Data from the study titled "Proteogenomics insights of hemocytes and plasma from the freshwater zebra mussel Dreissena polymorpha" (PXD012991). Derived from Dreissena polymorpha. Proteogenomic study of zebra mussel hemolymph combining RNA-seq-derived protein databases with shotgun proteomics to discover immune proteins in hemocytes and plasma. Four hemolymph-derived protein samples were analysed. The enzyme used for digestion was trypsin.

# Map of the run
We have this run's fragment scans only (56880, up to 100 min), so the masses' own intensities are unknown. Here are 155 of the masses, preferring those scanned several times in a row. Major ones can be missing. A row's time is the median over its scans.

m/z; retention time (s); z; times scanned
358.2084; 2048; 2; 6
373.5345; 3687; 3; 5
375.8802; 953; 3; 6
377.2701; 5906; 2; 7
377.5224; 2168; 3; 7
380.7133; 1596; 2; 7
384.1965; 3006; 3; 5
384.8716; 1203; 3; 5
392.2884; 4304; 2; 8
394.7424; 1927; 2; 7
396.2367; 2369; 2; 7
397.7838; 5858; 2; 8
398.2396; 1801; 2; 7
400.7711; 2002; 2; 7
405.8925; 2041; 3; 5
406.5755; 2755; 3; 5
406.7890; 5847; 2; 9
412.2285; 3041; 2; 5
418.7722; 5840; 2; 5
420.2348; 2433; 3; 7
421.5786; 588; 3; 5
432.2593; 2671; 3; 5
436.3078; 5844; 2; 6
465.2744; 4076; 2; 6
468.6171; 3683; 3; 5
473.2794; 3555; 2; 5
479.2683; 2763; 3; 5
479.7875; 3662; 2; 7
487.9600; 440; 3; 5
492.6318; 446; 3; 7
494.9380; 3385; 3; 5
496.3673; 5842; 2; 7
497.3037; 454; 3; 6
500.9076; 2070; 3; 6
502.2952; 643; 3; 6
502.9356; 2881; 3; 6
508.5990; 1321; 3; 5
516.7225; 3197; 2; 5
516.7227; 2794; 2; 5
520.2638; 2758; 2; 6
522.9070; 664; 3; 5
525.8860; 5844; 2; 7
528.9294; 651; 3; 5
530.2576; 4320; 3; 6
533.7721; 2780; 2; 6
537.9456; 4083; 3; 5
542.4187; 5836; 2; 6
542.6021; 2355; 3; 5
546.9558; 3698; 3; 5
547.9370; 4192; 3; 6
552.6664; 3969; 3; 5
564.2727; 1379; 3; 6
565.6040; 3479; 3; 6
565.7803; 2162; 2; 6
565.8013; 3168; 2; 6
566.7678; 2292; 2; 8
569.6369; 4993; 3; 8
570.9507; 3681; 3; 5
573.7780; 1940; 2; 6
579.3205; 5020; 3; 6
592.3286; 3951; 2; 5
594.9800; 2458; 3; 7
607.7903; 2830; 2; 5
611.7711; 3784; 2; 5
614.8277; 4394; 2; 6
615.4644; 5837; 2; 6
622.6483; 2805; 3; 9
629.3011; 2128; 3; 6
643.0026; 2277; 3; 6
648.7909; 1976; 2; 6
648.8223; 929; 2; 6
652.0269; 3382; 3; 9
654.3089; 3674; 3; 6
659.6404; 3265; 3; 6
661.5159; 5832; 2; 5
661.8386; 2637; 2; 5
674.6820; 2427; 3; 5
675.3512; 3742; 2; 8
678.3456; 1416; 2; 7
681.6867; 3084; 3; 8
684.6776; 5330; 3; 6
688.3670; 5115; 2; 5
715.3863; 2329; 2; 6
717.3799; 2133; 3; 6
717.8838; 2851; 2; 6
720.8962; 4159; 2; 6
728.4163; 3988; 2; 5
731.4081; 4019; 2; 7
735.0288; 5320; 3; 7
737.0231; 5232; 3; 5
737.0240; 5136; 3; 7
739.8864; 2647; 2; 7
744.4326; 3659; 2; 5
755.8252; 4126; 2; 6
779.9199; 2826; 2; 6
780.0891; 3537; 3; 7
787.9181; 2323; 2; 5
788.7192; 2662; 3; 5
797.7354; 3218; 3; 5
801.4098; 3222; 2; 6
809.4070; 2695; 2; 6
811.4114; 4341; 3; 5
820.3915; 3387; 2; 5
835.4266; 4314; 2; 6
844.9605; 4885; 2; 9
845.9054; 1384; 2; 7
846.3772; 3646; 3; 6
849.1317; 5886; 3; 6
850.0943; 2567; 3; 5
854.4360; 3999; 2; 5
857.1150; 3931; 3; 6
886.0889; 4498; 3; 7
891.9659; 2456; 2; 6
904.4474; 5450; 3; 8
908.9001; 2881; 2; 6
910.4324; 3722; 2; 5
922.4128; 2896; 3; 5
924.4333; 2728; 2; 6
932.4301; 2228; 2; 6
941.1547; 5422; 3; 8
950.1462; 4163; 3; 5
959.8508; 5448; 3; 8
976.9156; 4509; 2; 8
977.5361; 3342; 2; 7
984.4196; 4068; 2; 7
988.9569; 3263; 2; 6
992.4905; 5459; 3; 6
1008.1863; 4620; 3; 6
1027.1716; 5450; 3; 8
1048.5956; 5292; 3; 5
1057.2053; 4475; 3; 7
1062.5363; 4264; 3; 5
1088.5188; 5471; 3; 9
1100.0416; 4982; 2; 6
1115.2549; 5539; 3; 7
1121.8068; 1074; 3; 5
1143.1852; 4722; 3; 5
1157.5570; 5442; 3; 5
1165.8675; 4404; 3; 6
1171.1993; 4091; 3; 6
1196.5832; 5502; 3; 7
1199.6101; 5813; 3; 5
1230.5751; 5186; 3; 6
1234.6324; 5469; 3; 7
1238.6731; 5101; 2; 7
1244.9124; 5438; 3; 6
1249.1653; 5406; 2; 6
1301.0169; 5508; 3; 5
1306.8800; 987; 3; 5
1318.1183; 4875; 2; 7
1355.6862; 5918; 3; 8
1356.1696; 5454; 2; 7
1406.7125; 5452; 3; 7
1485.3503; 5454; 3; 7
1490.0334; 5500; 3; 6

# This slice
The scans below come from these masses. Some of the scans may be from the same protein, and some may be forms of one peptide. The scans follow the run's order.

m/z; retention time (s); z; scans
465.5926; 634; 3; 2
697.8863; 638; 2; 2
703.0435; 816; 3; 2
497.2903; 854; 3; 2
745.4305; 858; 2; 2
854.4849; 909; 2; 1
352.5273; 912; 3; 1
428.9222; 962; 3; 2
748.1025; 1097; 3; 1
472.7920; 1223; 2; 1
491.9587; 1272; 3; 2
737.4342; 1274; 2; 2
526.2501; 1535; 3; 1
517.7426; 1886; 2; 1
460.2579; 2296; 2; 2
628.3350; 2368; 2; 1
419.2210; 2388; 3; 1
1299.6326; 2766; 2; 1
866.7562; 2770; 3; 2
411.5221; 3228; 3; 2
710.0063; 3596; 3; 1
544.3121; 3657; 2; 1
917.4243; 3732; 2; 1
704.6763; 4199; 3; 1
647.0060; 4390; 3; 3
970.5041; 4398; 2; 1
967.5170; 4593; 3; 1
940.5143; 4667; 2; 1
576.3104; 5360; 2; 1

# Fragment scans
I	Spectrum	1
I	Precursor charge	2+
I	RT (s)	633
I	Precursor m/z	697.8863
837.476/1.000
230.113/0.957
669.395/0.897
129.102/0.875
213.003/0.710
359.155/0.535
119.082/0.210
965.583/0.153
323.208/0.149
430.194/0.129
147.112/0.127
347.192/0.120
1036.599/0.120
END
Peptide candidates: {"TQEAKPAPPKAEK": "firm"}
From: Microtubule-associated protein futsch (DPMN_103399, A0A9D4H9P8)
What each peak is: {"129.102": "y(1)-18", "147.112": "y(1)", "230.113": "b(2)", "323.208": "int PPK", "347.192": "y(3)", "359.155": "b(3)", "430.194": "b(4)", "669.395": "y(6)", "837.476": "y(8)", "965.583": "y(9)", "1036.599": "y(10)"}

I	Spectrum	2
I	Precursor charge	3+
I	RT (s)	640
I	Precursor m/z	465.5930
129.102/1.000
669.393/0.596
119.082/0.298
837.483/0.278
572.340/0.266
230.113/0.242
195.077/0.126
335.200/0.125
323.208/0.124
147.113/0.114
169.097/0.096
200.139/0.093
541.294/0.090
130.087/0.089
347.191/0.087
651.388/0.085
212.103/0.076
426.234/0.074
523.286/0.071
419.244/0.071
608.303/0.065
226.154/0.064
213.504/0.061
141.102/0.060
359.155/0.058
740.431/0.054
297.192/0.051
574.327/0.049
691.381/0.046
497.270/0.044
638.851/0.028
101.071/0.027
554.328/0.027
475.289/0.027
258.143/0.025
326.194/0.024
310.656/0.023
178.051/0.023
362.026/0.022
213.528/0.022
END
Same neutral mass as scan 1, at another charge and at about the same time. Recurring here: that scan's b(2), b(3), y(1), y(3), y(6) and y(8).
Peptide candidates: {"TQEAKPAPPKAEK": "firm"}
From: Microtubule-associated protein futsch (DPMN_103399, A0A9D4H9P8)
What each peak is: {"101.071": "imm(Q)", "129.102": "y(1)-18", "130.087": "y(1)-17", "141.102": "int PA-28", "147.113": "y(1)", "169.097": "int PA", "200.139": "int AK", "212.103": "b(2)-18", "226.154": "int KP", "230.113": "b(2)", "258.143": "y(2)-18", "297.192": "int AKP", "323.208": "int PPK", "326.194": "y(6)-18^2", "335.200": "y(6)^2", "347.191": "y(3)", "359.155": "b(3)", "419.244": "y(8)^2", "426.234": "int EAKP", "475.289": "y(4)", "523.286": "int PPKAE", "554.328": "y(5)-18", "572.340": "y(5)", "574.327": "y(11)-18^2", "638.851": "y(12)-17^2", "651.388": "y(6)-18", "669.393": "y(6)", "740.431": "y(7)", "837.483": "y(8)"}

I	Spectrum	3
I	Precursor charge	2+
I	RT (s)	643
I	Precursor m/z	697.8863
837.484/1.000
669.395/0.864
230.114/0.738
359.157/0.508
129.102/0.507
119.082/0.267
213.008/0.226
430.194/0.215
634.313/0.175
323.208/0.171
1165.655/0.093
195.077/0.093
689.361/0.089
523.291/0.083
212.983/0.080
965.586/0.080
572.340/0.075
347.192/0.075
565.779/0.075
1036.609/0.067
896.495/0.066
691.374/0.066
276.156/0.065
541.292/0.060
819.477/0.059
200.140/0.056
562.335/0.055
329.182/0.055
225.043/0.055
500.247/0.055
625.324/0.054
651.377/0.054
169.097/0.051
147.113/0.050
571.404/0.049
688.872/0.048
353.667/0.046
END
The same precursor as scan 1 and at about the same time. The peaks in common include scan 1's b(3), b(4), y(1), y(3), y(6), y(8), y(9) and y(10).
Peptide candidates: {"TQEAKPAPPKAEK": "firm"}
From: Microtubule-associated protein futsch (DPMN_103399, A0A9D4H9P8)
What each peak is: {"129.102": "y(1)-18", "147.113": "y(1)", "169.097": "int PA", "200.140": "int AK", "230.114": "b(2)", "276.156": "y(2)", "323.208": "int PPK", "329.182": "y(3)-18", "347.192": "y(3)", "359.157": "b(3)", "430.194": "b(4)", "523.291": "int PPKAE", "562.335": "int PAPPKA", "572.340": "y(5)", "651.377": "y(6)-18", "669.395": "y(6)", "819.477": "y(8)-18", "837.484": "y(8)", "965.586": "y(9)", "1036.609": "y(10)", "1165.655": "y(11)"}

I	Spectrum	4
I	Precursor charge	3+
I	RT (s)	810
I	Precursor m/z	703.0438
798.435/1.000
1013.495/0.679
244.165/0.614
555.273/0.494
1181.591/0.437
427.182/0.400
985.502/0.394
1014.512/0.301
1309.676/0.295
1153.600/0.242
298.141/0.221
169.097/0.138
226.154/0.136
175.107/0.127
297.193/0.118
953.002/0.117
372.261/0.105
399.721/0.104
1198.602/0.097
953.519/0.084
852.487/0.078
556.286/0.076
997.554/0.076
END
Peptide candidates: {"TTSNPRPTSAPAKPAEEKPK": "good"}
From: Microtubule-associated protein futsch (DPMN_103399, A0A9D4H9P8)
What each peak is: {"169.097": "int AP", "175.107": "a(2)", "226.154": "y(2)-18", "244.165": "y(2)", "297.193": "int PAK", "298.141": "int PAE", "372.261": "y(3)", "399.721": "y(7)^2", "427.182": "int PAEE", "555.273": "int PAEEK", "798.435": "y(7)", "852.487": "y(16)^2", "953.002": "y(18)^2", "985.502": "a(10)", "997.554": "y(9)", "1013.495": "b(10)", "1153.600": "a(12)", "1181.591": "b(12)", "1309.676": "b(13)"}

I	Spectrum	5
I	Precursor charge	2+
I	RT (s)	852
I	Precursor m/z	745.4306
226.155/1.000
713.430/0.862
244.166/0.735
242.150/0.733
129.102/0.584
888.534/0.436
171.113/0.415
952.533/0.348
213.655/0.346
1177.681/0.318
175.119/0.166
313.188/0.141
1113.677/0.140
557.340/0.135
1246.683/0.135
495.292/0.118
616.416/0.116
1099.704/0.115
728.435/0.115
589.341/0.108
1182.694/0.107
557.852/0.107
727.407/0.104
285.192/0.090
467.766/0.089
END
Peptide candidates: {"VAAAPKPKPAPAM[+15.9949]PK": "good"}
From: Microtubule-associated protein futsch (DPMN_103399, A0A9D4H9P8)
What each peak is: {"129.102": "y(1)-18", "171.113": "b(2)", "226.155": "y(2)-18", "242.150": "b(3)", "244.166": "y(2)", "285.192": "a(4)", "313.188": "b(4)", "495.292": "y(5)-64", "557.340": "y(11)-64^2", "589.341": "y(11)^2", "713.430": "parent-64^2", "888.534": "y(9)-64", "952.533": "y(9)", "1113.677": "y(11)-64", "1177.681": "y(11)", "1182.694": "b(13)-64"}

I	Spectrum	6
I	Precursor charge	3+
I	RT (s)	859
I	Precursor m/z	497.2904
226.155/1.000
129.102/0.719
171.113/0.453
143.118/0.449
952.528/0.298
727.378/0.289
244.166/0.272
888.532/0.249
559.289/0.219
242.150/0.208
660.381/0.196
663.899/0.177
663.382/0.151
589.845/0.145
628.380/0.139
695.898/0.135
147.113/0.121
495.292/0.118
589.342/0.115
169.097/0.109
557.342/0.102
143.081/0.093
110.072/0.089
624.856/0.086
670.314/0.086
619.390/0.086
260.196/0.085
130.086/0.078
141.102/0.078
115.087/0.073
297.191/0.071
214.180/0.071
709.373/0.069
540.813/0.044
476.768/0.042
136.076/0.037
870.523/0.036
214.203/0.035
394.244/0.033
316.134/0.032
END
Same neutral mass as scan 5, at another charge and at about the same time. Recurring here: that scan's b(2), b(3), y(2), y(9) and y(11)^2.
Peptide candidates: {"VAAAPKPKPAPAM[+15.9949]PK": "firm"}
From: Microtubule-associated protein futsch (DPMN_103399, A0A9D4H9P8)
What each peak is: {"115.087": "int AA-28", "129.102": "y(1)-18", "130.086": "y(1)-17", "141.102": "int AP-28", "143.081": "int AA", "143.118": "a(2)", "147.113": "y(1)", "169.097": "int AP", "171.113": "b(2)", "226.155": "y(2)-18", "242.150": "b(3)", "244.166": "y(2)", "297.191": "int APK", "316.134": "int PAM[+15.9949]", "394.244": "int APKP", "476.768": "y(9)^2", "495.292": "y(5)-64", "540.813": "y(10)^2", "557.342": "y(11)-64^2", "559.289": "y(5)", "589.342": "y(11)^2", "589.845": "y(11)^2+i", "619.390": "int PKPKPA", "624.856": "y(12)^2", "628.380": "y(13)-64^2", "660.381": "y(13)^2", "663.382": "y(7)-64", "663.899": "y(14)-64^2", "695.898": "y(14)^2", "727.378": "y(7)", "888.532": "y(9)-64", "952.528": "y(9)"}

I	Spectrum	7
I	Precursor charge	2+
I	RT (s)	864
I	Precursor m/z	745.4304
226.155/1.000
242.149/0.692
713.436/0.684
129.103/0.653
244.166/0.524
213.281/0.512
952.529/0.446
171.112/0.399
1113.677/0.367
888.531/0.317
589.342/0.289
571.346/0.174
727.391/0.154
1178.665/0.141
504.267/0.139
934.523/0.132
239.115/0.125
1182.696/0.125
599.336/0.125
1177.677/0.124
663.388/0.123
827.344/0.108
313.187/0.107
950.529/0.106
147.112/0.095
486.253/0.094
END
Same precursor as scan 5 and at about the same time. Shared peaks include scan 5's b(2), b(3), b(4), y(2), y(9), y(11) and y(11)^2.
Peptide candidates: {"VAAAPKPKPAPAM[+15.9949]PK": "firm"}
From: Microtubule-associated protein futsch (DPMN_103399, A0A9D4H9P8)
What each peak is: {"129.103": "y(1)-18", "147.112": "y(1)", "171.112": "b(2)", "226.155": "y(2)-18", "242.149": "b(3)", "244.166": "y(2)", "313.187": "b(4)", "589.342": "y(11)^2", "713.436": "parent-64^2", "888.531": "y(9)-64", "952.529": "y(9)", "1113.677": "y(11)-64", "1177.677": "y(11)", "1182.696": "b(13)-64"}

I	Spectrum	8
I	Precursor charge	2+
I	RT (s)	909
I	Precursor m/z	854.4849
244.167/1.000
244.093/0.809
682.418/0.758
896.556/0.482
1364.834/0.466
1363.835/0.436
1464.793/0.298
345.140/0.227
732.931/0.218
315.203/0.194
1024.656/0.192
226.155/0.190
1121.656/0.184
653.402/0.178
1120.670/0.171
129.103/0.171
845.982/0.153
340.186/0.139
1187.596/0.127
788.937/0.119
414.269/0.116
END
Peptide candidates: {"NETPIEKPKKEVAPK": "firm"}
From: Microtubule-associated protein futsch (DPMN_103399, A0A9D4H9P8)
What each peak is: {"129.103": "y(1)-18", "226.155": "y(2)-18", "244.093": "b(2)", "244.167": "y(2)", "315.203": "y(3)", "340.186": "int PIE", "345.140": "b(3)", "414.269": "y(4)", "653.402": "y(6)-18", "682.418": "y(12)^2", "732.931": "y(13)^2", "788.937": "y(14)-17^2", "845.982": "parent-17^2", "896.556": "y(8)", "1024.656": "y(9)", "1363.835": "y(12)", "1364.834": "y(12)+i", "1464.793": "b(13)"}

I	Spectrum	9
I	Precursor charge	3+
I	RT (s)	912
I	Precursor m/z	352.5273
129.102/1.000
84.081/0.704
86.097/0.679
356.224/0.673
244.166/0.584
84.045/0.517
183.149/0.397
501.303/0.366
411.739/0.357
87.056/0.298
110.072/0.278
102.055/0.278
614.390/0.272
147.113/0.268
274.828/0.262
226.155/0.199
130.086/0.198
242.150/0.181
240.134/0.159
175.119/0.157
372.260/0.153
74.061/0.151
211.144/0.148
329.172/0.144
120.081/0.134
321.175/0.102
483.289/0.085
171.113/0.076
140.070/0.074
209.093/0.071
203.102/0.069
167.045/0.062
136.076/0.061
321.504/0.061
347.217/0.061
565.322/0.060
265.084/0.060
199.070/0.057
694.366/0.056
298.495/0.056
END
Compared with scan 8, this peptide measures about 652.40 Da lighter. The peaks in common include scan 8's y(2). Shifted by that mass, divided by the ion's charge: that scan's y(9) to 372.260 (y(3) here), y(12)^2 to 356.224 (y(6)^2 here).
Peptide candidates: {"NETPIEKPK": "good"}
From: Microtubule-associated protein futsch (DPMN_103399, A0A9D4H9P8)
What each peak is: {"74.061": "y(1)^2", "84.045": "imm(E-18)", "84.081": "imm(K-17)", "86.097": "imm(L/I)", "87.056": "a(1)", "102.055": "imm(E)", "129.102": "y(1)-18", "130.086": "y(1)-17", "147.113": "y(1)", "183.149": "int PI-28", "211.144": "int PI", "226.155": "y(2)-18", "242.150": "y(4)-18^2", "244.166": "y(2)", "347.217": "y(6)-18^2", "356.224": "y(6)^2", "372.260": "y(3)", "483.289": "y(4)-18", "501.303": "y(4)", "614.390": "y(5)"}

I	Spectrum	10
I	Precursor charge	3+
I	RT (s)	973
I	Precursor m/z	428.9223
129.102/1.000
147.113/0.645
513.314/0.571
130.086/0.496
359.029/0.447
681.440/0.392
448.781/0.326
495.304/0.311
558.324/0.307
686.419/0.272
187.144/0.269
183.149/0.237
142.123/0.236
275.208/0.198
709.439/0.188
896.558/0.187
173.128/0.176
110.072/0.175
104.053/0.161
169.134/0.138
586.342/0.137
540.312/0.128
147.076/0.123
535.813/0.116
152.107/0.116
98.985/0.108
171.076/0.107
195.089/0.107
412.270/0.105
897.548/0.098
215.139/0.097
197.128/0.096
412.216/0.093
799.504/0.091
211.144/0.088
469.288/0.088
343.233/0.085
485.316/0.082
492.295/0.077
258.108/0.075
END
Peptide candidates: {"LTSSPIKGPEKK": "firm"}
From: Microtubule-associated protein futsch (DPMN_103399, A0A9D4H9P8)
What each peak is: {"129.102": "y(1)-18", "130.086": "y(1)-17", "147.113": "y(1)", "187.144": "a(2)", "197.128": "b(2)-18", "215.139": "b(2)", "275.208": "y(2)", "412.216": "int KGPE", "448.781": "y(8)^2", "492.295": "y(9)^2", "535.813": "y(10)^2", "540.312": "y(5)-18", "558.324": "y(5)", "586.342": "y(11)^2", "686.419": "y(6)", "799.504": "y(7)", "896.558": "y(8)"}

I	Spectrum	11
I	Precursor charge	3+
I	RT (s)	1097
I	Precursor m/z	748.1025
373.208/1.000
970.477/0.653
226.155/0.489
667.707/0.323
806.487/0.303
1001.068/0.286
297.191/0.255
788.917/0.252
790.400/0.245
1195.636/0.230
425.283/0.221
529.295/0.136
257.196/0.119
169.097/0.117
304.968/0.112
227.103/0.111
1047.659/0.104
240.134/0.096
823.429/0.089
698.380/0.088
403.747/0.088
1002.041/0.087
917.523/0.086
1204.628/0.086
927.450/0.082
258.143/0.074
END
Peptide candidates: {"KIPAKKPAAAAPKPAASN[+0.9840]GVPEK": "good"}
From: Microtubule-associated protein futsch (DPMN_103399, A0A9D4H9P8)
What each peak is: {"169.097": "int PA", "226.155": "int KP", "227.103": "int PE", "240.134": "int PAA", "257.196": "int KK", "258.143": "y(2)-18", "297.191": "int PAK", "373.208": "y(3)", "425.283": "int PAKK", "529.295": "y(5)", "667.707": "y(21)^3", "788.917": "y(17)^2", "970.477": "y(10)", "1001.068": "y(21)^2", "1047.659": "b(11)", "1195.636": "y(12)"}

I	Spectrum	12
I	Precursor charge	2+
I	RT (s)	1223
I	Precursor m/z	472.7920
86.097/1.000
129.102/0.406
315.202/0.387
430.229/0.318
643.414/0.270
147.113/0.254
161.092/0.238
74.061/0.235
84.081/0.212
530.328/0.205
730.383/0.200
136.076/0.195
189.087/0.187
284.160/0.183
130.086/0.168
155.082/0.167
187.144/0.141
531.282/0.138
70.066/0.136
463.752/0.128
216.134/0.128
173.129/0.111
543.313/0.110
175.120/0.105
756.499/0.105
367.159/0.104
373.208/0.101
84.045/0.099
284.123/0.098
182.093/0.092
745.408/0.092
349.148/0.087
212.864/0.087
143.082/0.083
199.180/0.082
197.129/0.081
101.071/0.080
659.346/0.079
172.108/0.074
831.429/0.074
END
Peptide candidates: {"TSLLSKPAK": "firm"}
From: Microtubule-associated protein futsch (DPMN_103399, A0A9D4H9P8)
What each peak is: {"70.066": "imm(P)", "74.061": "a(1)", "84.081": "imm(K-17)", "86.097": "imm(L/I)", "129.102": "y(1)-18", "130.086": "y(1)-17", "147.113": "y(1)", "161.092": "a(2)", "189.087": "b(2)", "216.134": "int SK", "284.160": "b(3)-18", "315.202": "y(3)", "530.328": "y(5)", "643.414": "y(6)", "756.499": "y(7)"}
Another precursor seems to contribute: QATTLGPEK [z=2] - y(3) 373.208, y(4) 430.229, y(5) 543.313, y(7) 745.408

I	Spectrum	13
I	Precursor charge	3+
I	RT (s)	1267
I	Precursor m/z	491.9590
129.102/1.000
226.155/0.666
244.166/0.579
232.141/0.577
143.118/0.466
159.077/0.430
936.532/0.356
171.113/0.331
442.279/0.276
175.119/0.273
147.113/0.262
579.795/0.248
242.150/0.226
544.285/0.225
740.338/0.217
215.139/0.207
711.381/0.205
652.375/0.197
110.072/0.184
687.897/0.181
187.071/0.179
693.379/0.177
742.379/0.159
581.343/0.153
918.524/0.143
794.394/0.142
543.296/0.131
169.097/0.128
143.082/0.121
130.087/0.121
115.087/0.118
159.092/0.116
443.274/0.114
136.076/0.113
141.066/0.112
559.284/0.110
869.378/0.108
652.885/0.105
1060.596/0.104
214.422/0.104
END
Compared with scan 7, the neutral mass is about 15.99 Da lighter. Recurring here: scan 7's b(2), b(3), y(1) and y(2). Shifted by that mass, divided by the ion's charge: that scan's y(9) to 936.532, y(11)^2 to 581.343.
Peptide candidates: {"VAAAPKPKPAPAMPK": "firm"}
From: Microtubule-associated protein futsch (DPMN_103399, A0A9D4H9P8)
What each peak is: {"129.102": "y(1)-18", "130.087": "y(1)-17", "143.118": "a(2)", "147.113": "y(1)", "171.113": "b(2)", "226.155": "y(2)-18", "242.150": "b(3)", "244.166": "y(2)", "543.296": "y(5)", "581.343": "y(11)^2", "652.375": "y(13)^2", "687.897": "y(14)^2", "711.381": "y(7)", "936.532": "y(9)"}

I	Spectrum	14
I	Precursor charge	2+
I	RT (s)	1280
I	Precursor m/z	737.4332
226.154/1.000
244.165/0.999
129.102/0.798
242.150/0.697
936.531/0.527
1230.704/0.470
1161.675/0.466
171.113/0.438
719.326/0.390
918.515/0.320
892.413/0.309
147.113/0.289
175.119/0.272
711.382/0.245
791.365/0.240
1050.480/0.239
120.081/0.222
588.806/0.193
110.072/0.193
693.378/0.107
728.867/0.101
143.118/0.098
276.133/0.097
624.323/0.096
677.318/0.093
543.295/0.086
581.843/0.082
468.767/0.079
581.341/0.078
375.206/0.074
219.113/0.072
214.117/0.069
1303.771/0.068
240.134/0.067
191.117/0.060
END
The same neutral mass as scan 13, at another charge and at about the same time. The peaks in common include scan 13's b(2), b(3), y(1), y(2), y(5), y(7), y(9) and y(11)^2.
Peptide candidates: {"VAAAPKPKPAPAMPK": "firm"}
From: Microtubule-associated protein futsch (DPMN_103399, A0A9D4H9P8)
What each peak is: {"129.102": "y(1)-18", "143.118": "a(2)", "147.113": "y(1)", "171.113": "b(2)", "214.117": "int AAA", "226.154": "y(2)-18", "240.134": "int AAP", "242.150": "b(3)", "244.165": "y(2)", "375.206": "y(3)", "468.767": "y(9)^2", "543.295": "y(5)", "581.341": "y(11)^2", "581.843": "y(11)^2+i", "711.382": "y(7)", "936.531": "y(9)", "1161.675": "y(11)", "1230.704": "b(13)", "1303.771": "y(13)"}

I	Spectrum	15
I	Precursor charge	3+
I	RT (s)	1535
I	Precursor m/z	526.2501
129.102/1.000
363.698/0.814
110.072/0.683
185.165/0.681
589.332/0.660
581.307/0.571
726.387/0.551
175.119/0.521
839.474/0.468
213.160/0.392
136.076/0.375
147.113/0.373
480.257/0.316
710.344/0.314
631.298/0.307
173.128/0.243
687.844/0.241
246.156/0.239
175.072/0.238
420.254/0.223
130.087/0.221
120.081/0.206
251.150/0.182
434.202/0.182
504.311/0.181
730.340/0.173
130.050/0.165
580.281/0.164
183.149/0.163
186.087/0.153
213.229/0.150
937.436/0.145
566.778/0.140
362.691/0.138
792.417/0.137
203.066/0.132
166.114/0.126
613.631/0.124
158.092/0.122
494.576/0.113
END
Peptide candidates: {"DSLEREHETSFAR": "firm"}
From: Microtubule-associated protein futsch (DPMN_103399, A0A9D4H9P8)
What each peak is: {"110.072": "imm(H)", "120.081": "imm(F)", "158.092": "y(1)-17", "175.072": "a(2)", "175.119": "y(1)", "203.066": "b(2)", "246.156": "y(2)", "434.202": "b(7)^2", "480.257": "y(4)", "566.778": "y(9)^2", "581.307": "y(5)", "631.298": "y(10)^2", "687.844": "y(11)^2", "710.344": "y(6)", "730.340": "b(6)"}

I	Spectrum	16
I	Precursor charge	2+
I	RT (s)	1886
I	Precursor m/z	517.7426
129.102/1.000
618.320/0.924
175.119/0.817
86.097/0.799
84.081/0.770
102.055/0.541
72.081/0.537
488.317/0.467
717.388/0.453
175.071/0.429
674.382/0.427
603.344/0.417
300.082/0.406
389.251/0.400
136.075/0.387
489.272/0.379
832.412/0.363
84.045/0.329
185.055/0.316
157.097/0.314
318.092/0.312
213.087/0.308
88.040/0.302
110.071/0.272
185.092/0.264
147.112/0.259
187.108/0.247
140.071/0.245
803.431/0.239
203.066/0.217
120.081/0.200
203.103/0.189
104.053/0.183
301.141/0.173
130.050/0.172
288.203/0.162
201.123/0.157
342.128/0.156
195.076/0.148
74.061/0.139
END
Peptide candidates: {"DSDVENSLR": "firm"}
From: Microtubule-associated protein futsch (DPMN_103399, A0A9D4H9P8)
What each peak is: {"72.081": "imm(V)", "84.045": "imm(E-18)", "86.097": "imm(L/I)", "88.040": "a(1)", "102.055": "imm(E)", "175.071": "a(2)", "175.119": "y(1)", "185.055": "b(2)-18", "201.123": "int SL", "203.066": "b(2)", "288.203": "y(2)", "300.082": "b(3)-18", "318.092": "b(3)", "618.320": "y(5)", "717.388": "y(6)", "832.412": "y(7)"}

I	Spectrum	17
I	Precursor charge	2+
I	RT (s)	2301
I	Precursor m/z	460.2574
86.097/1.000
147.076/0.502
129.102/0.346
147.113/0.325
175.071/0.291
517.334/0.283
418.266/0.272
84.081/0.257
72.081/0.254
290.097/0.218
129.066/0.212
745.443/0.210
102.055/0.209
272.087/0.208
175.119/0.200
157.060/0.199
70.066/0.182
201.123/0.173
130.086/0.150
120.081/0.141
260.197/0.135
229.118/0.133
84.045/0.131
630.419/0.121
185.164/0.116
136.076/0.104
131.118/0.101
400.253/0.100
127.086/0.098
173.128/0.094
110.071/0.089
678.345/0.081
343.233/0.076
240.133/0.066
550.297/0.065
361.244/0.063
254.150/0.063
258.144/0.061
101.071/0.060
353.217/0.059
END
Peptide candidates: {"SSDLVGTIK": "firm"}
From: Microtubule-associated protein futsch (DPMN_103399, A0A9D4H9P8)
What each peak is: {"72.081": "imm(V)", "84.081": "imm(K-17)", "86.097": "imm(L/I)", "129.102": "y(1)-18", "130.086": "y(1)-17", "147.076": "a(2)", "147.113": "y(1)", "157.060": "b(2)-18", "175.071": "b(2)", "201.123": "y(4)-17^2", "229.118": "int DL", "240.133": "int VGT-18", "258.144": "int VGT", "260.197": "y(2)", "272.087": "b(3)-18", "290.097": "b(3)", "343.233": "y(3)-18", "361.244": "y(3)", "400.253": "y(4)-18", "418.266": "y(4)", "517.334": "y(5)", "630.419": "y(6)", "745.443": "y(7)"}

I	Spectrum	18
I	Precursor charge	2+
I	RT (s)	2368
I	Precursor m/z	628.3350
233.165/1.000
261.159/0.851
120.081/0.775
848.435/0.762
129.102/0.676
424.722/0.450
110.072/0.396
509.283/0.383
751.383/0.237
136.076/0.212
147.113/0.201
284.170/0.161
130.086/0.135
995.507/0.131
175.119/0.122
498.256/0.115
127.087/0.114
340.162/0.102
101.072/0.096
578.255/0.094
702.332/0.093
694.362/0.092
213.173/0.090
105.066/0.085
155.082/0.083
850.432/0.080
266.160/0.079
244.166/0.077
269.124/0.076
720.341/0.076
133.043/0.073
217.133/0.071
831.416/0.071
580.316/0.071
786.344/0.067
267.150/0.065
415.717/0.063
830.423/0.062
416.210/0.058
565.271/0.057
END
Peptide candidates: {"IFFPGNAPQHK": "firm"}
From: Microtubule-associated protein futsch (DPMN_103399, A0A9D4H9P8)
What each peak is: {"101.072": "imm(Q)", "110.072": "imm(H)", "120.081": "imm(F)", "127.087": "int PG-28", "129.102": "y(1)-18", "130.086": "y(1)-17", "147.113": "y(1)", "155.082": "int PG", "233.165": "a(2)", "261.159": "b(2)", "266.160": "y(2)-18", "269.124": "int PGN", "284.170": "y(2)", "340.162": "int PGNA", "416.210": "y(8)-17^2", "424.722": "y(8)^2", "498.256": "y(9)^2", "509.283": "y(4)", "565.271": "int PGNAPQ", "580.316": "y(5)", "694.362": "y(6)", "751.383": "y(7)", "831.416": "y(8)-17", "848.435": "y(8)", "995.507": "y(9)"}

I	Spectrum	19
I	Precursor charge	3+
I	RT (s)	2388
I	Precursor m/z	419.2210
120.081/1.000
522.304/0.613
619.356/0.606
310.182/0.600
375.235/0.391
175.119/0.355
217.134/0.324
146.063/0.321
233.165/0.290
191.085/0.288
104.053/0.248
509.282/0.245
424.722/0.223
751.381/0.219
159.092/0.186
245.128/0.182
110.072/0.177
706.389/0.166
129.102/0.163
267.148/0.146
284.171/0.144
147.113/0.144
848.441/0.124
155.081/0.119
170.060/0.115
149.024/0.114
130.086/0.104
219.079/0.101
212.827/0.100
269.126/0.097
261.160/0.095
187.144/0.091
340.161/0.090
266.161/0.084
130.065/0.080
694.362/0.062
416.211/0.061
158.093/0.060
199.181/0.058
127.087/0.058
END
Same neutral mass as scan 18, in a different charge state and at about the same time. Recurring here: that scan's b(2), y(1), y(2), y(4), y(6), y(7), y(8) and y(8)^2.
Peptide candidates: {"IFFPGNAPQHK": "good"}
From: Microtubule-associated protein futsch (DPMN_103399, A0A9D4H9P8)
What each peak is: {"110.072": "imm(H)", "120.081": "imm(F)", "129.102": "y(1)-18", "130.086": "y(1)-17", "147.113": "y(1)", "233.165": "a(2)", "261.160": "b(2)", "266.161": "y(2)-18", "267.148": "y(2)-17", "269.126": "int PGN", "284.171": "y(2)", "340.161": "int PGNA", "416.211": "y(8)-17^2", "424.722": "y(8)^2", "509.282": "y(4)", "694.362": "y(6)", "751.381": "y(7)", "848.441": "y(8)"}

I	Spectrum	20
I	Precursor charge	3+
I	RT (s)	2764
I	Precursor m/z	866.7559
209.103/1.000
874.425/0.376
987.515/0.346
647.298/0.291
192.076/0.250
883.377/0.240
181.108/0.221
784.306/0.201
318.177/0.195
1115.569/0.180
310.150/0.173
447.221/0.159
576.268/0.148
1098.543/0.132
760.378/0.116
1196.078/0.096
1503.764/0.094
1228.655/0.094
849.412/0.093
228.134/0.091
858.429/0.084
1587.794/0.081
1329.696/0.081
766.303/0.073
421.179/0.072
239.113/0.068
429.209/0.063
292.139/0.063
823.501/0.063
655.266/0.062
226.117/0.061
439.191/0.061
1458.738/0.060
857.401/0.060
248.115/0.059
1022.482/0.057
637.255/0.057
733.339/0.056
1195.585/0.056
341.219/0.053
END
Peptide candidates: {"AHTESEEVKEETLQINLAEEGNK": "firm"}
From: Microtubule-associated protein futsch (DPMN_103399, A0A9D4H9P8)
What each peak is: {"181.108": "a(2)", "209.103": "b(2)", "228.134": "int IN", "239.113": "int HT", "292.139": "b(3)-18", "310.150": "b(3)", "318.177": "y(3)", "341.219": "int INL", "421.179": "b(4)-18", "429.209": "y(4)-18", "439.191": "b(4)", "447.221": "y(4)", "576.268": "y(5)", "637.255": "b(6)-18", "647.298": "y(6)", "655.266": "b(6)", "733.339": "b(13)-18^2", "760.378": "y(7)", "766.303": "b(7)-18", "784.306": "b(7)", "857.401": "y(8)-17", "858.429": "y(15)^2", "874.425": "y(8)", "883.377": "b(8)", "987.515": "y(9)", "1098.543": "y(10)-17", "1115.569": "y(10)", "1195.585": "y(21)^2", "1196.078": "y(21)^2+i", "1228.655": "y(11)", "1329.696": "y(12)", "1458.738": "y(13)", "1587.794": "y(14)"}

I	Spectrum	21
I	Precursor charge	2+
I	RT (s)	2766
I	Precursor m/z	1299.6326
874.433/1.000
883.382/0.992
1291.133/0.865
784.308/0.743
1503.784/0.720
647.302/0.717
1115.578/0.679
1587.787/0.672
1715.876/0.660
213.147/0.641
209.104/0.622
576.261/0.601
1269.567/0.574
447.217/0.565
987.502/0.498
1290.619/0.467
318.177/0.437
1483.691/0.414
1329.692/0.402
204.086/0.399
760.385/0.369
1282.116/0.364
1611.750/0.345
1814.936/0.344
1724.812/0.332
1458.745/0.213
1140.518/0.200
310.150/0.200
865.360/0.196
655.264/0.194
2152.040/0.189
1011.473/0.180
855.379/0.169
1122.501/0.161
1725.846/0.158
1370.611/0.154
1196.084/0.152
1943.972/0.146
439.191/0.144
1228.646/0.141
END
The same neutral mass as scan 20, in a different charge state and at about the same time. The peaks in common include scan 20's y(7), y(8), y(9), y(10), y(11), y(12), y(13) and y(14).
Peptide candidates: {"AHTESEEVKEETLQINLAEEGNK": "firm"}
From: Microtubule-associated protein futsch (DPMN_103399, A0A9D4H9P8)
What each peak is: {"209.104": "b(2)", "310.150": "b(3)", "318.177": "y(3)", "439.191": "b(4)", "447.217": "y(4)", "576.261": "y(5)", "647.302": "y(6)", "655.264": "b(6)", "760.385": "y(7)", "784.308": "b(7)", "855.379": "a(8)", "865.360": "b(8)-18", "874.433": "y(8)", "883.382": "b(8)", "987.502": "y(9)", "1011.473": "b(9)", "1115.578": "y(10)", "1122.501": "b(10)-18", "1140.518": "b(10)", "1228.646": "y(11)", "1269.567": "b(11)", "1290.619": "parent-18^2", "1291.133": "parent-17^2", "1329.692": "y(12)", "1370.611": "b(12)", "1458.745": "y(13)", "1483.691": "b(13)", "1587.787": "y(14)", "1611.750": "b(14)", "1715.876": "y(15)", "1724.812": "b(15)", "1814.936": "y(16)", "1943.972": "y(17)", "2152.040": "b(19)"}

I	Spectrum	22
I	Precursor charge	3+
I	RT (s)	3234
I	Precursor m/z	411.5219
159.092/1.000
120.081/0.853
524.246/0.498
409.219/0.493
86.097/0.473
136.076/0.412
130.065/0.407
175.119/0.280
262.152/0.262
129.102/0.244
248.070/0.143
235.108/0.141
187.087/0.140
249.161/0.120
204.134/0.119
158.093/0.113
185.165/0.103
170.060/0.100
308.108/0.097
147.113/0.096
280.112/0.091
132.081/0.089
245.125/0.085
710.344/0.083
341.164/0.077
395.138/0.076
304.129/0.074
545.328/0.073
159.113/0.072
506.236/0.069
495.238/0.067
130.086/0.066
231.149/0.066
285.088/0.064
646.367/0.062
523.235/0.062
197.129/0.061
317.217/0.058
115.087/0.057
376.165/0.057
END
Peptide candidates: {"KSC[+57.0215]FWDFSR": "firm"}
From: Microtubule-associated protein futsch (DPMN_103399, A0A9D4H9P8)
What each peak is: {"120.081": "imm(F)", "158.093": "y(1)-17", "159.092": "imm(W)", "175.119": "y(1)", "235.108": "int FS", "245.125": "y(2)-17", "248.070": "int SC[+57.0215]", "262.152": "y(2)", "280.112": "int C[+57.0215]F-28", "308.108": "int C[+57.0215]F", "376.165": "b(3)", "395.138": "int SC[+57.0215]F", "409.219": "y(3)", "495.238": "a(4)", "506.236": "y(4)-18", "523.235": "b(4)", "524.246": "y(4)"}

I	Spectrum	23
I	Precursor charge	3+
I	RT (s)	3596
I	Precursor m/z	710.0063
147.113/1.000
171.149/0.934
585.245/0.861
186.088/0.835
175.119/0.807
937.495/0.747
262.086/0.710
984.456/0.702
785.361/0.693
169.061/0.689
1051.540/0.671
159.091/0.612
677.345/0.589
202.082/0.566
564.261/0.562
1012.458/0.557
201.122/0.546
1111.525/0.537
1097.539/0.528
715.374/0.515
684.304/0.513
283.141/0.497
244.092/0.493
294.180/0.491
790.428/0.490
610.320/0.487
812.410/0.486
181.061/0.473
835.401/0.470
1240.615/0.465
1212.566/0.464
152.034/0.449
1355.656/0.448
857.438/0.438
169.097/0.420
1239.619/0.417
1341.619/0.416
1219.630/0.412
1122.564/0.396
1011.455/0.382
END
Peptide candidates: {"VVNM[+15.9949]VDIEDLGDKVSYC[+57.0215]R": "firm"}
From: CDGSH iron-sulfur domain-containing protein 2 homologue (DPMN_024054, A0A9D4LNE3)
What each peak is: {"171.149": "a(2)", "175.119": "y(1)", "585.245": "y(4)", "610.320": "b(6)-64", "785.361": "y(13)^2", "812.410": "y(6)", "984.456": "y(8)", "1097.539": "y(9)", "1212.566": "y(10)", "1341.619": "y(11)"}

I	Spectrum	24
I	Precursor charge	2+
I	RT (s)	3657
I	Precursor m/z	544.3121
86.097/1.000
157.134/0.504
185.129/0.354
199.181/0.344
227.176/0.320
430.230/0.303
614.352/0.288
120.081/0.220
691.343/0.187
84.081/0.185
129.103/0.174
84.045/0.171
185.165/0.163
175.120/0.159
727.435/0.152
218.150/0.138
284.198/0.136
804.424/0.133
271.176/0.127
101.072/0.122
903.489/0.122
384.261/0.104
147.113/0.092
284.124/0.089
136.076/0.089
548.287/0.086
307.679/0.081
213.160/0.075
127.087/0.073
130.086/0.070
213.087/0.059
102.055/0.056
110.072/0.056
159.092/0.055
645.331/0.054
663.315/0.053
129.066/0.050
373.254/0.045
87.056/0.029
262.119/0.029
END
Peptide candidates: {"AIVLFNPDAK": "good"}
From: Retinoic acid receptor RXR (DPMN_152224, A0A9D4FGU1)
What each peak is: {"84.081": "imm(K-17)", "86.097": "imm(L/I)", "87.056": "imm(N)", "120.081": "imm(F)", "129.103": "y(1)-18", "130.086": "y(1)-17", "147.113": "y(1)", "157.134": "a(2)", "185.129": "b(2)", "185.165": "int IV-28", "213.087": "int PD", "213.160": "int IV", "218.150": "y(2)", "262.119": "int FN", "284.124": "int PDA", "284.198": "b(3)", "430.230": "y(4)", "691.343": "y(6)", "804.424": "y(7)", "903.489": "y(8)"}

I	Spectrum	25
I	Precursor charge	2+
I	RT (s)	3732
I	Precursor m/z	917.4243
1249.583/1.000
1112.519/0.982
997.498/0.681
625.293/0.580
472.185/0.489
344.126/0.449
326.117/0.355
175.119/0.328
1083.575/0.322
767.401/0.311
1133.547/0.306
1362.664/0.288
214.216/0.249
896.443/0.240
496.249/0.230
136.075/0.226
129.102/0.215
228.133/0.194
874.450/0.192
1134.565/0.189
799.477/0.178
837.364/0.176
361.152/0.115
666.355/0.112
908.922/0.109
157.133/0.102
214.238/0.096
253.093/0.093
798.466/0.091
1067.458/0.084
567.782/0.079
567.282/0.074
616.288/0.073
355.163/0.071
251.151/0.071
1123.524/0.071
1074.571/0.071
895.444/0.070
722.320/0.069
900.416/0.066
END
Peptide candidates: {"C[+39.9949]TVQLHDTETGLSAYR": "fair"}
From: Microtubule-associated protein futsch (DPMN_103399, A0A9D4H9P8), if the peptide is right
What each peak is: {"136.075": "imm(Y)", "175.119": "y(1)", "228.133": "int VQ", "251.151": "int LH", "253.093": "int HD", "326.117": "b(3)-18", "344.126": "b(3)", "472.185": "b(4)", "496.249": "y(4)", "616.288": "y(11)-18^2", "625.293": "y(11)^2", "666.355": "y(6)", "722.320": "b(6)", "767.401": "y(7)", "837.364": "b(7)", "896.443": "y(8)", "908.922": "parent-17^2", "997.498": "y(9)", "1067.458": "b(9)", "1112.519": "y(10)", "1249.583": "y(11)", "1362.664": "y(12)"}

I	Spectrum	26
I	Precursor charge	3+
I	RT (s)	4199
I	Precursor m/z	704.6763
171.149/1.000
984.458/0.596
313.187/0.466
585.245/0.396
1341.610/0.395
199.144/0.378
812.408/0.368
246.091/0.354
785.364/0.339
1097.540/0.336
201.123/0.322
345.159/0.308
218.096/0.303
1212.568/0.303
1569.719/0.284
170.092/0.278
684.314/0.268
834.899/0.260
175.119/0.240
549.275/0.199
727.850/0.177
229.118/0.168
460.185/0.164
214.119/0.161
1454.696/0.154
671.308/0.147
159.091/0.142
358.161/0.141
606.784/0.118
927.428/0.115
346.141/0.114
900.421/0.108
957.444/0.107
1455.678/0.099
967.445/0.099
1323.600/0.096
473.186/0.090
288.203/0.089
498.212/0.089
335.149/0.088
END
Relative to scan 23, this peptide measures about 15.99 Da lighter. The peaks in common include scan 23's y(1), y(4), y(6), y(8), y(9), y(10), y(11) and y(13)^2.
Peptide candidates: {"VVNMVDIEDLGDKVSYC[+57.0215]R": "firm"}
From: CDGSH iron-sulfur domain-containing protein 2 homologue (DPMN_024054, A0A9D4LNE3)
What each peak is: {"171.149": "a(2)", "175.119": "y(1)", "199.144": "b(2)", "201.123": "int DI-28", "214.119": "int VN", "218.096": "int NM-28", "229.118": "int DI", "246.091": "int NM", "313.187": "b(3)", "335.149": "y(2)", "345.159": "int VNM", "346.141": "int MVD", "358.161": "int DIE", "460.185": "int NMVD", "473.186": "int DIED", "498.212": "y(3)", "549.275": "y(9)^2", "585.245": "y(4)", "606.784": "y(10)^2", "671.308": "y(11)^2", "684.314": "y(5)", "727.850": "y(12)^2", "785.364": "y(13)^2", "812.408": "y(6)", "834.899": "y(14)^2", "900.421": "y(15)^2", "927.428": "y(7)", "957.444": "y(16)^2", "984.458": "y(8)", "1097.540": "y(9)", "1212.568": "y(10)", "1323.600": "y(11)-18", "1341.610": "y(11)", "1454.696": "y(12)", "1569.719": "y(13)"}

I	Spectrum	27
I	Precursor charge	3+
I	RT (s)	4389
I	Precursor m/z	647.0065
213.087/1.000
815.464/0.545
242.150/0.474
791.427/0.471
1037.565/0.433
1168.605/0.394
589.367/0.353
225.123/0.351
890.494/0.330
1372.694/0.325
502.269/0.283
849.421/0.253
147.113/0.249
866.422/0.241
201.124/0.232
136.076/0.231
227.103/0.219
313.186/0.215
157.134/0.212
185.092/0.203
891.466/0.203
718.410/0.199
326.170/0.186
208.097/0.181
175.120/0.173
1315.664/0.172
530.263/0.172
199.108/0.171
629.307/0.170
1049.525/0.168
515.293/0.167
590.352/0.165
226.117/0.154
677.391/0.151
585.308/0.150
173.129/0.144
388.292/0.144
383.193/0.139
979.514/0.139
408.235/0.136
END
Peptide candidates: {"IQPDIGFMFVNSSDKIK": "firm"}
From: Microtubule-associated protein futsch (DPMN_103399, A0A9D4H9P8)
What each peak is: {"147.113": "y(1)", "225.123": "b(2)-17", "242.150": "b(2)", "326.170": "int PDI", "383.193": "int PDIG", "388.292": "y(3)", "530.263": "int PDIGF", "590.352": "y(5)", "677.391": "y(6)", "791.427": "y(7)", "890.494": "y(8)", "1037.565": "y(9)", "1168.605": "y(10)", "1315.664": "y(11)", "1372.694": "y(12)"}

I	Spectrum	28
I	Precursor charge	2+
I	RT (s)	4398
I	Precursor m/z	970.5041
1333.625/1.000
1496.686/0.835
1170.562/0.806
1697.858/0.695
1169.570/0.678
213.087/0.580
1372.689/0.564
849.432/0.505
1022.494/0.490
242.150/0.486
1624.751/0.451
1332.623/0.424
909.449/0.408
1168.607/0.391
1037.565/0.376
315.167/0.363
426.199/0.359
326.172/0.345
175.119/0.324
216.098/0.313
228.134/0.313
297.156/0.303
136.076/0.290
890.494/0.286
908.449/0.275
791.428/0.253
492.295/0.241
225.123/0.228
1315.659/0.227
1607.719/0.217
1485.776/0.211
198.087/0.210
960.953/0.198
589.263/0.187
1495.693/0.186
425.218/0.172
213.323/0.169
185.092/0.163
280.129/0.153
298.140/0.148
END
Peptide candidates: {"IQPDIGFMFVNSSDKIK picked at isotope +1": "firm"}
From: Microtubule-associated protein futsch (DPMN_103399, A0A9D4H9P8)
What each peak is: {"225.123": "b(2)-17", "242.150": "b(2)", "326.172": "int PDI", "791.428": "y(7)", "849.432": "y(15)^2", "890.494": "y(8)", "1037.565": "y(9)", "1168.607": "y(10)", "1315.659": "y(11)", "1332.623": "b(12)-17", "1333.625": "b(12)-17+i", "1372.689": "y(12)", "1485.776": "y(13)", "1697.858": "y(15)"}

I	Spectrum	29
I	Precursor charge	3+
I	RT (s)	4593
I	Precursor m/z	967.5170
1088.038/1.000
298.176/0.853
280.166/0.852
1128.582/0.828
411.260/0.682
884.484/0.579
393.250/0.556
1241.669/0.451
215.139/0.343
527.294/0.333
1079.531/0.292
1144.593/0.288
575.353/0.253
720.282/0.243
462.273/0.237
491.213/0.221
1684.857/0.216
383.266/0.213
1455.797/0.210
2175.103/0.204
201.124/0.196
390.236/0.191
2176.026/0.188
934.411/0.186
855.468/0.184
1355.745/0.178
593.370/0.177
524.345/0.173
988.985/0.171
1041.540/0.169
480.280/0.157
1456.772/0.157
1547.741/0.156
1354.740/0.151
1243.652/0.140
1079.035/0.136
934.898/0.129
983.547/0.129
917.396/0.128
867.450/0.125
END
Peptide candidates: {"SLPVTIIPTYENDTLISWNTLHKDK picked at isotope +2": "firm"}
From: Microtubule-associated protein futsch (DPMN_103399, A0A9D4H9P8)
What each peak is: {"201.124": "b(2)", "215.139": "int TI", "280.166": "b(3)-18", "298.176": "b(3)", "390.236": "y(3)", "411.260": "int LPVT", "480.280": "b(5)-18", "491.213": "int PTYE", "524.345": "int PVTII", "527.294": "y(4)", "593.370": "b(6)-18", "720.282": "int PTYEND", "855.468": "y(7)", "988.985": "y(16)^2", "1041.540": "y(8)", "1079.035": "y(18)-18^2", "1079.531": "y(18)-17^2", "1088.038": "y(18)^2", "1128.582": "y(9)", "1144.593": "y(19)^2", "1241.669": "y(10)", "1354.740": "y(11)", "1355.745": "y(11)+i", "1455.797": "y(12)", "1684.857": "y(14)", "2175.103": "y(18)"}

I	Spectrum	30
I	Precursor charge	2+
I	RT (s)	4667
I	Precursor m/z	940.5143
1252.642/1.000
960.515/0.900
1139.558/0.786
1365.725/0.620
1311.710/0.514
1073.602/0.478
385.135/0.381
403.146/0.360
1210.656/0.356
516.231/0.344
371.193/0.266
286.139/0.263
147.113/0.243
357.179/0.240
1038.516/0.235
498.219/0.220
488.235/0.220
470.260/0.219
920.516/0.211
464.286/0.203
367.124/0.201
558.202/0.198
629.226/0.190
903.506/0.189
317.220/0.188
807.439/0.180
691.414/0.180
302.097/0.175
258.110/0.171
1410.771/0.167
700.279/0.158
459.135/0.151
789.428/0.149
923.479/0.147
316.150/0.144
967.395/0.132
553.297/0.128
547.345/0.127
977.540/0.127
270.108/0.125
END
Peptide candidates: {"VDAALVTHLGPDNLFGLK": "firm"}
From: Microtubule-associated protein futsch (DPMN_103399, A0A9D4H9P8)
What each peak is: {"147.113": "y(1)", "258.110": "int DAA", "270.108": "int GPD", "286.139": "b(3)", "317.220": "y(3)", "357.179": "b(4)", "371.193": "int DAAL", "464.286": "y(4)", "470.260": "b(5)", "691.414": "y(6)", "789.428": "b(8)-18", "807.439": "b(8)", "903.506": "y(8)", "920.516": "b(9)", "960.515": "y(9)", "977.540": "b(10)", "1073.602": "y(10)", "1210.656": "y(11)", "1311.710": "y(12)", "1410.771": "y(13)"}

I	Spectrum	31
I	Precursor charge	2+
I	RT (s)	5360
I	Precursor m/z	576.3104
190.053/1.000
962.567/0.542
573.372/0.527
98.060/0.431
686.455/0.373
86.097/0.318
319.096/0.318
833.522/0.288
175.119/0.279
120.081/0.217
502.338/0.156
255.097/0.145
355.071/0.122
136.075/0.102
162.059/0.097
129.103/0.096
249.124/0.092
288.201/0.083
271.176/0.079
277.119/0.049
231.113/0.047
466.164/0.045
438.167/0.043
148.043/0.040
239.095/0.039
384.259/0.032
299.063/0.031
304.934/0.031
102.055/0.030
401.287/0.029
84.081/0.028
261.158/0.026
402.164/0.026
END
Peptide candidates: {"[+42.0106]-M[+15.9949]EFIATLIR": "firm"}
From: CDGSH iron-sulfur domain-containing protein 2 homologue (DPMN_024054, A0A9D4LNE3)
What each peak is: {"86.097": "imm(L/I)", "102.055": "imm(E)", "120.081": "imm(F)", "162.059": "a(1)", "175.119": "y(1)", "190.053": "b(1)", "249.124": "int EF-28", "255.097": "b(2)-64", "261.158": "int FI", "271.176": "y(2)-17", "277.119": "int EF", "288.201": "y(2)", "319.096": "b(2)", "384.259": "y(3)-17", "401.287": "y(3)", "402.164": "b(3)-64", "438.167": "a(3)", "466.164": "b(3)", "502.338": "y(4)", "573.372": "y(5)", "686.455": "y(6)", "833.522": "y(7)", "962.567": "y(8)"}

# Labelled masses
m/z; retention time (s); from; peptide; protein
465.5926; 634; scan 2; TQEAKPAPPKAEK; Microtubule-associated protein futsch (A0A9D4H9P8)
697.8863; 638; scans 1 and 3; TQEAKPAPPKAEK; Microtubule-associated protein futsch (A0A9D4H9P8)
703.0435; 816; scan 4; TTSNPRPTSAPAKPAEEKPK; Microtubule-associated protein futsch (A0A9D4H9P8)
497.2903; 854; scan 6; VAAAPKPKPAPAM[+15.9949]PK; Microtubule-associated protein futsch (A0A9D4H9P8)
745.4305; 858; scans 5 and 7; VAAAPKPKPAPAM[+15.9949]PK; Microtubule-associated protein futsch (A0A9D4H9P8)
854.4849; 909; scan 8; NETPIEKPKKEVAPK; Microtubule-associated protein futsch (A0A9D4H9P8)
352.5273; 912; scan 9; NETPIEKPK; Microtubule-associated protein futsch (A0A9D4H9P8)
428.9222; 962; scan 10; LTSSPIKGPEKK; Microtubule-associated protein futsch (A0A9D4H9P8)
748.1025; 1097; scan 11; KIPAKKPAAAAPKPAASN[+0.9840]GVPEK; Microtubule-associated protein futsch (A0A9D4H9P8)
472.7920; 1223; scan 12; TSLLSKPAK; Microtubule-associated protein futsch (A0A9D4H9P8)
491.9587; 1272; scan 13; VAAAPKPKPAPAMPK; Microtubule-associated protein futsch (A0A9D4H9P8)
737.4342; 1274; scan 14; VAAAPKPKPAPAMPK; Microtubule-associated protein futsch (A0A9D4H9P8)
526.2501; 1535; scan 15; DSLEREHETSFAR; Microtubule-associated protein futsch (A0A9D4H9P8)
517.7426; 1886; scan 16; DSDVENSLR; Microtubule-associated protein futsch (A0A9D4H9P8)
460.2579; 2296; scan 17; SSDLVGTIK; Microtubule-associated protein futsch (A0A9D4H9P8)
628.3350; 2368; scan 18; IFFPGNAPQHK; Microtubule-associated protein futsch (A0A9D4H9P8)
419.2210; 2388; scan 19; IFFPGNAPQHK; Microtubule-associated protein futsch (A0A9D4H9P8)
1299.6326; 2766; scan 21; AHTESEEVKEETLQINLAEEGNK; Microtubule-associated protein futsch (A0A9D4H9P8)
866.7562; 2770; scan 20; AHTESEEVKEETLQINLAEEGNK; Microtubule-associated protein futsch (A0A9D4H9P8)
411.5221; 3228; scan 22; KSC[+57.0215]FWDFSR; Microtubule-associated protein futsch (A0A9D4H9P8)
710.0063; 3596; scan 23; VVNM[+15.9949]VDIEDLGDKVSYC[+57.0215]R; CDGSH iron-sulfur domain-containing protein 2 homologue (A0A9D4LNE3)
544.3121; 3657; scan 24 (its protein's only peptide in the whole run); AIVLFNPDAK; Retinoic acid receptor RXR (A0A9D4FGU1) (rests on one peptide)
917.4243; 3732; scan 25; C[+39.9949]TVQLHDTETGLSAYR (uncertain); Microtubule-associated protein futsch (A0A9D4H9P8), if the peptide is right
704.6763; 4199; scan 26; VVNMVDIEDLGDKVSYC[+57.0215]R; CDGSH iron-sulfur domain-containing protein 2 homologue (A0A9D4LNE3)
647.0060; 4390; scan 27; IQPDIGFMFVNSSDKIK; Microtubule-associated protein futsch (A0A9D4H9P8)
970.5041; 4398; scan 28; IQPDIGFMFVNSSDKIK picked at isotope +1; Microtubule-associated protein futsch (A0A9D4H9P8)
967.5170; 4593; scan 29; SLPVTIIPTYENDTLISWNTLHKDK picked at isotope +2; Microtubule-associated protein futsch (A0A9D4H9P8)
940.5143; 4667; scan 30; VDAALVTHLGPDNLFGLK; Microtubule-associated protein futsch (A0A9D4H9P8)
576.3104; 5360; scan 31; [+42.0106]-M[+15.9949]EFIATLIR; CDGSH iron-sulfur domain-containing protein 2 homologue (A0A9D4LNE3)

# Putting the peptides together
- Scans 1, 2, 3, 4, 5, 6, 7, 8, 9, 10, 11, 12, 13, 14, 15, 16, 17, 18, 19, 20, 21, 22, 27, 28, 29 and 30: 17 peptides of Microtubule-associated protein futsch (DPMN_103399, A0A9D4H9P8). These scans cover residues 115-123, 192-200, 235-243, 248-265, 276-315, 413-423, 445-453, 476-490, 499-513, 526-538, 573-584, 1139-1151, 1414-1436, 1464-1483 and 1574-1598 of its 1631 residues. Scan 25 may belong here too.
- Scans 23, 26 and 31: 2 peptides of CDGSH iron-sulfur domain-containing protein 2 homologue (DPMN_024054, A0A9D4LNE3). These scans cover residues 1-9 and 80-97 of its 137 residues.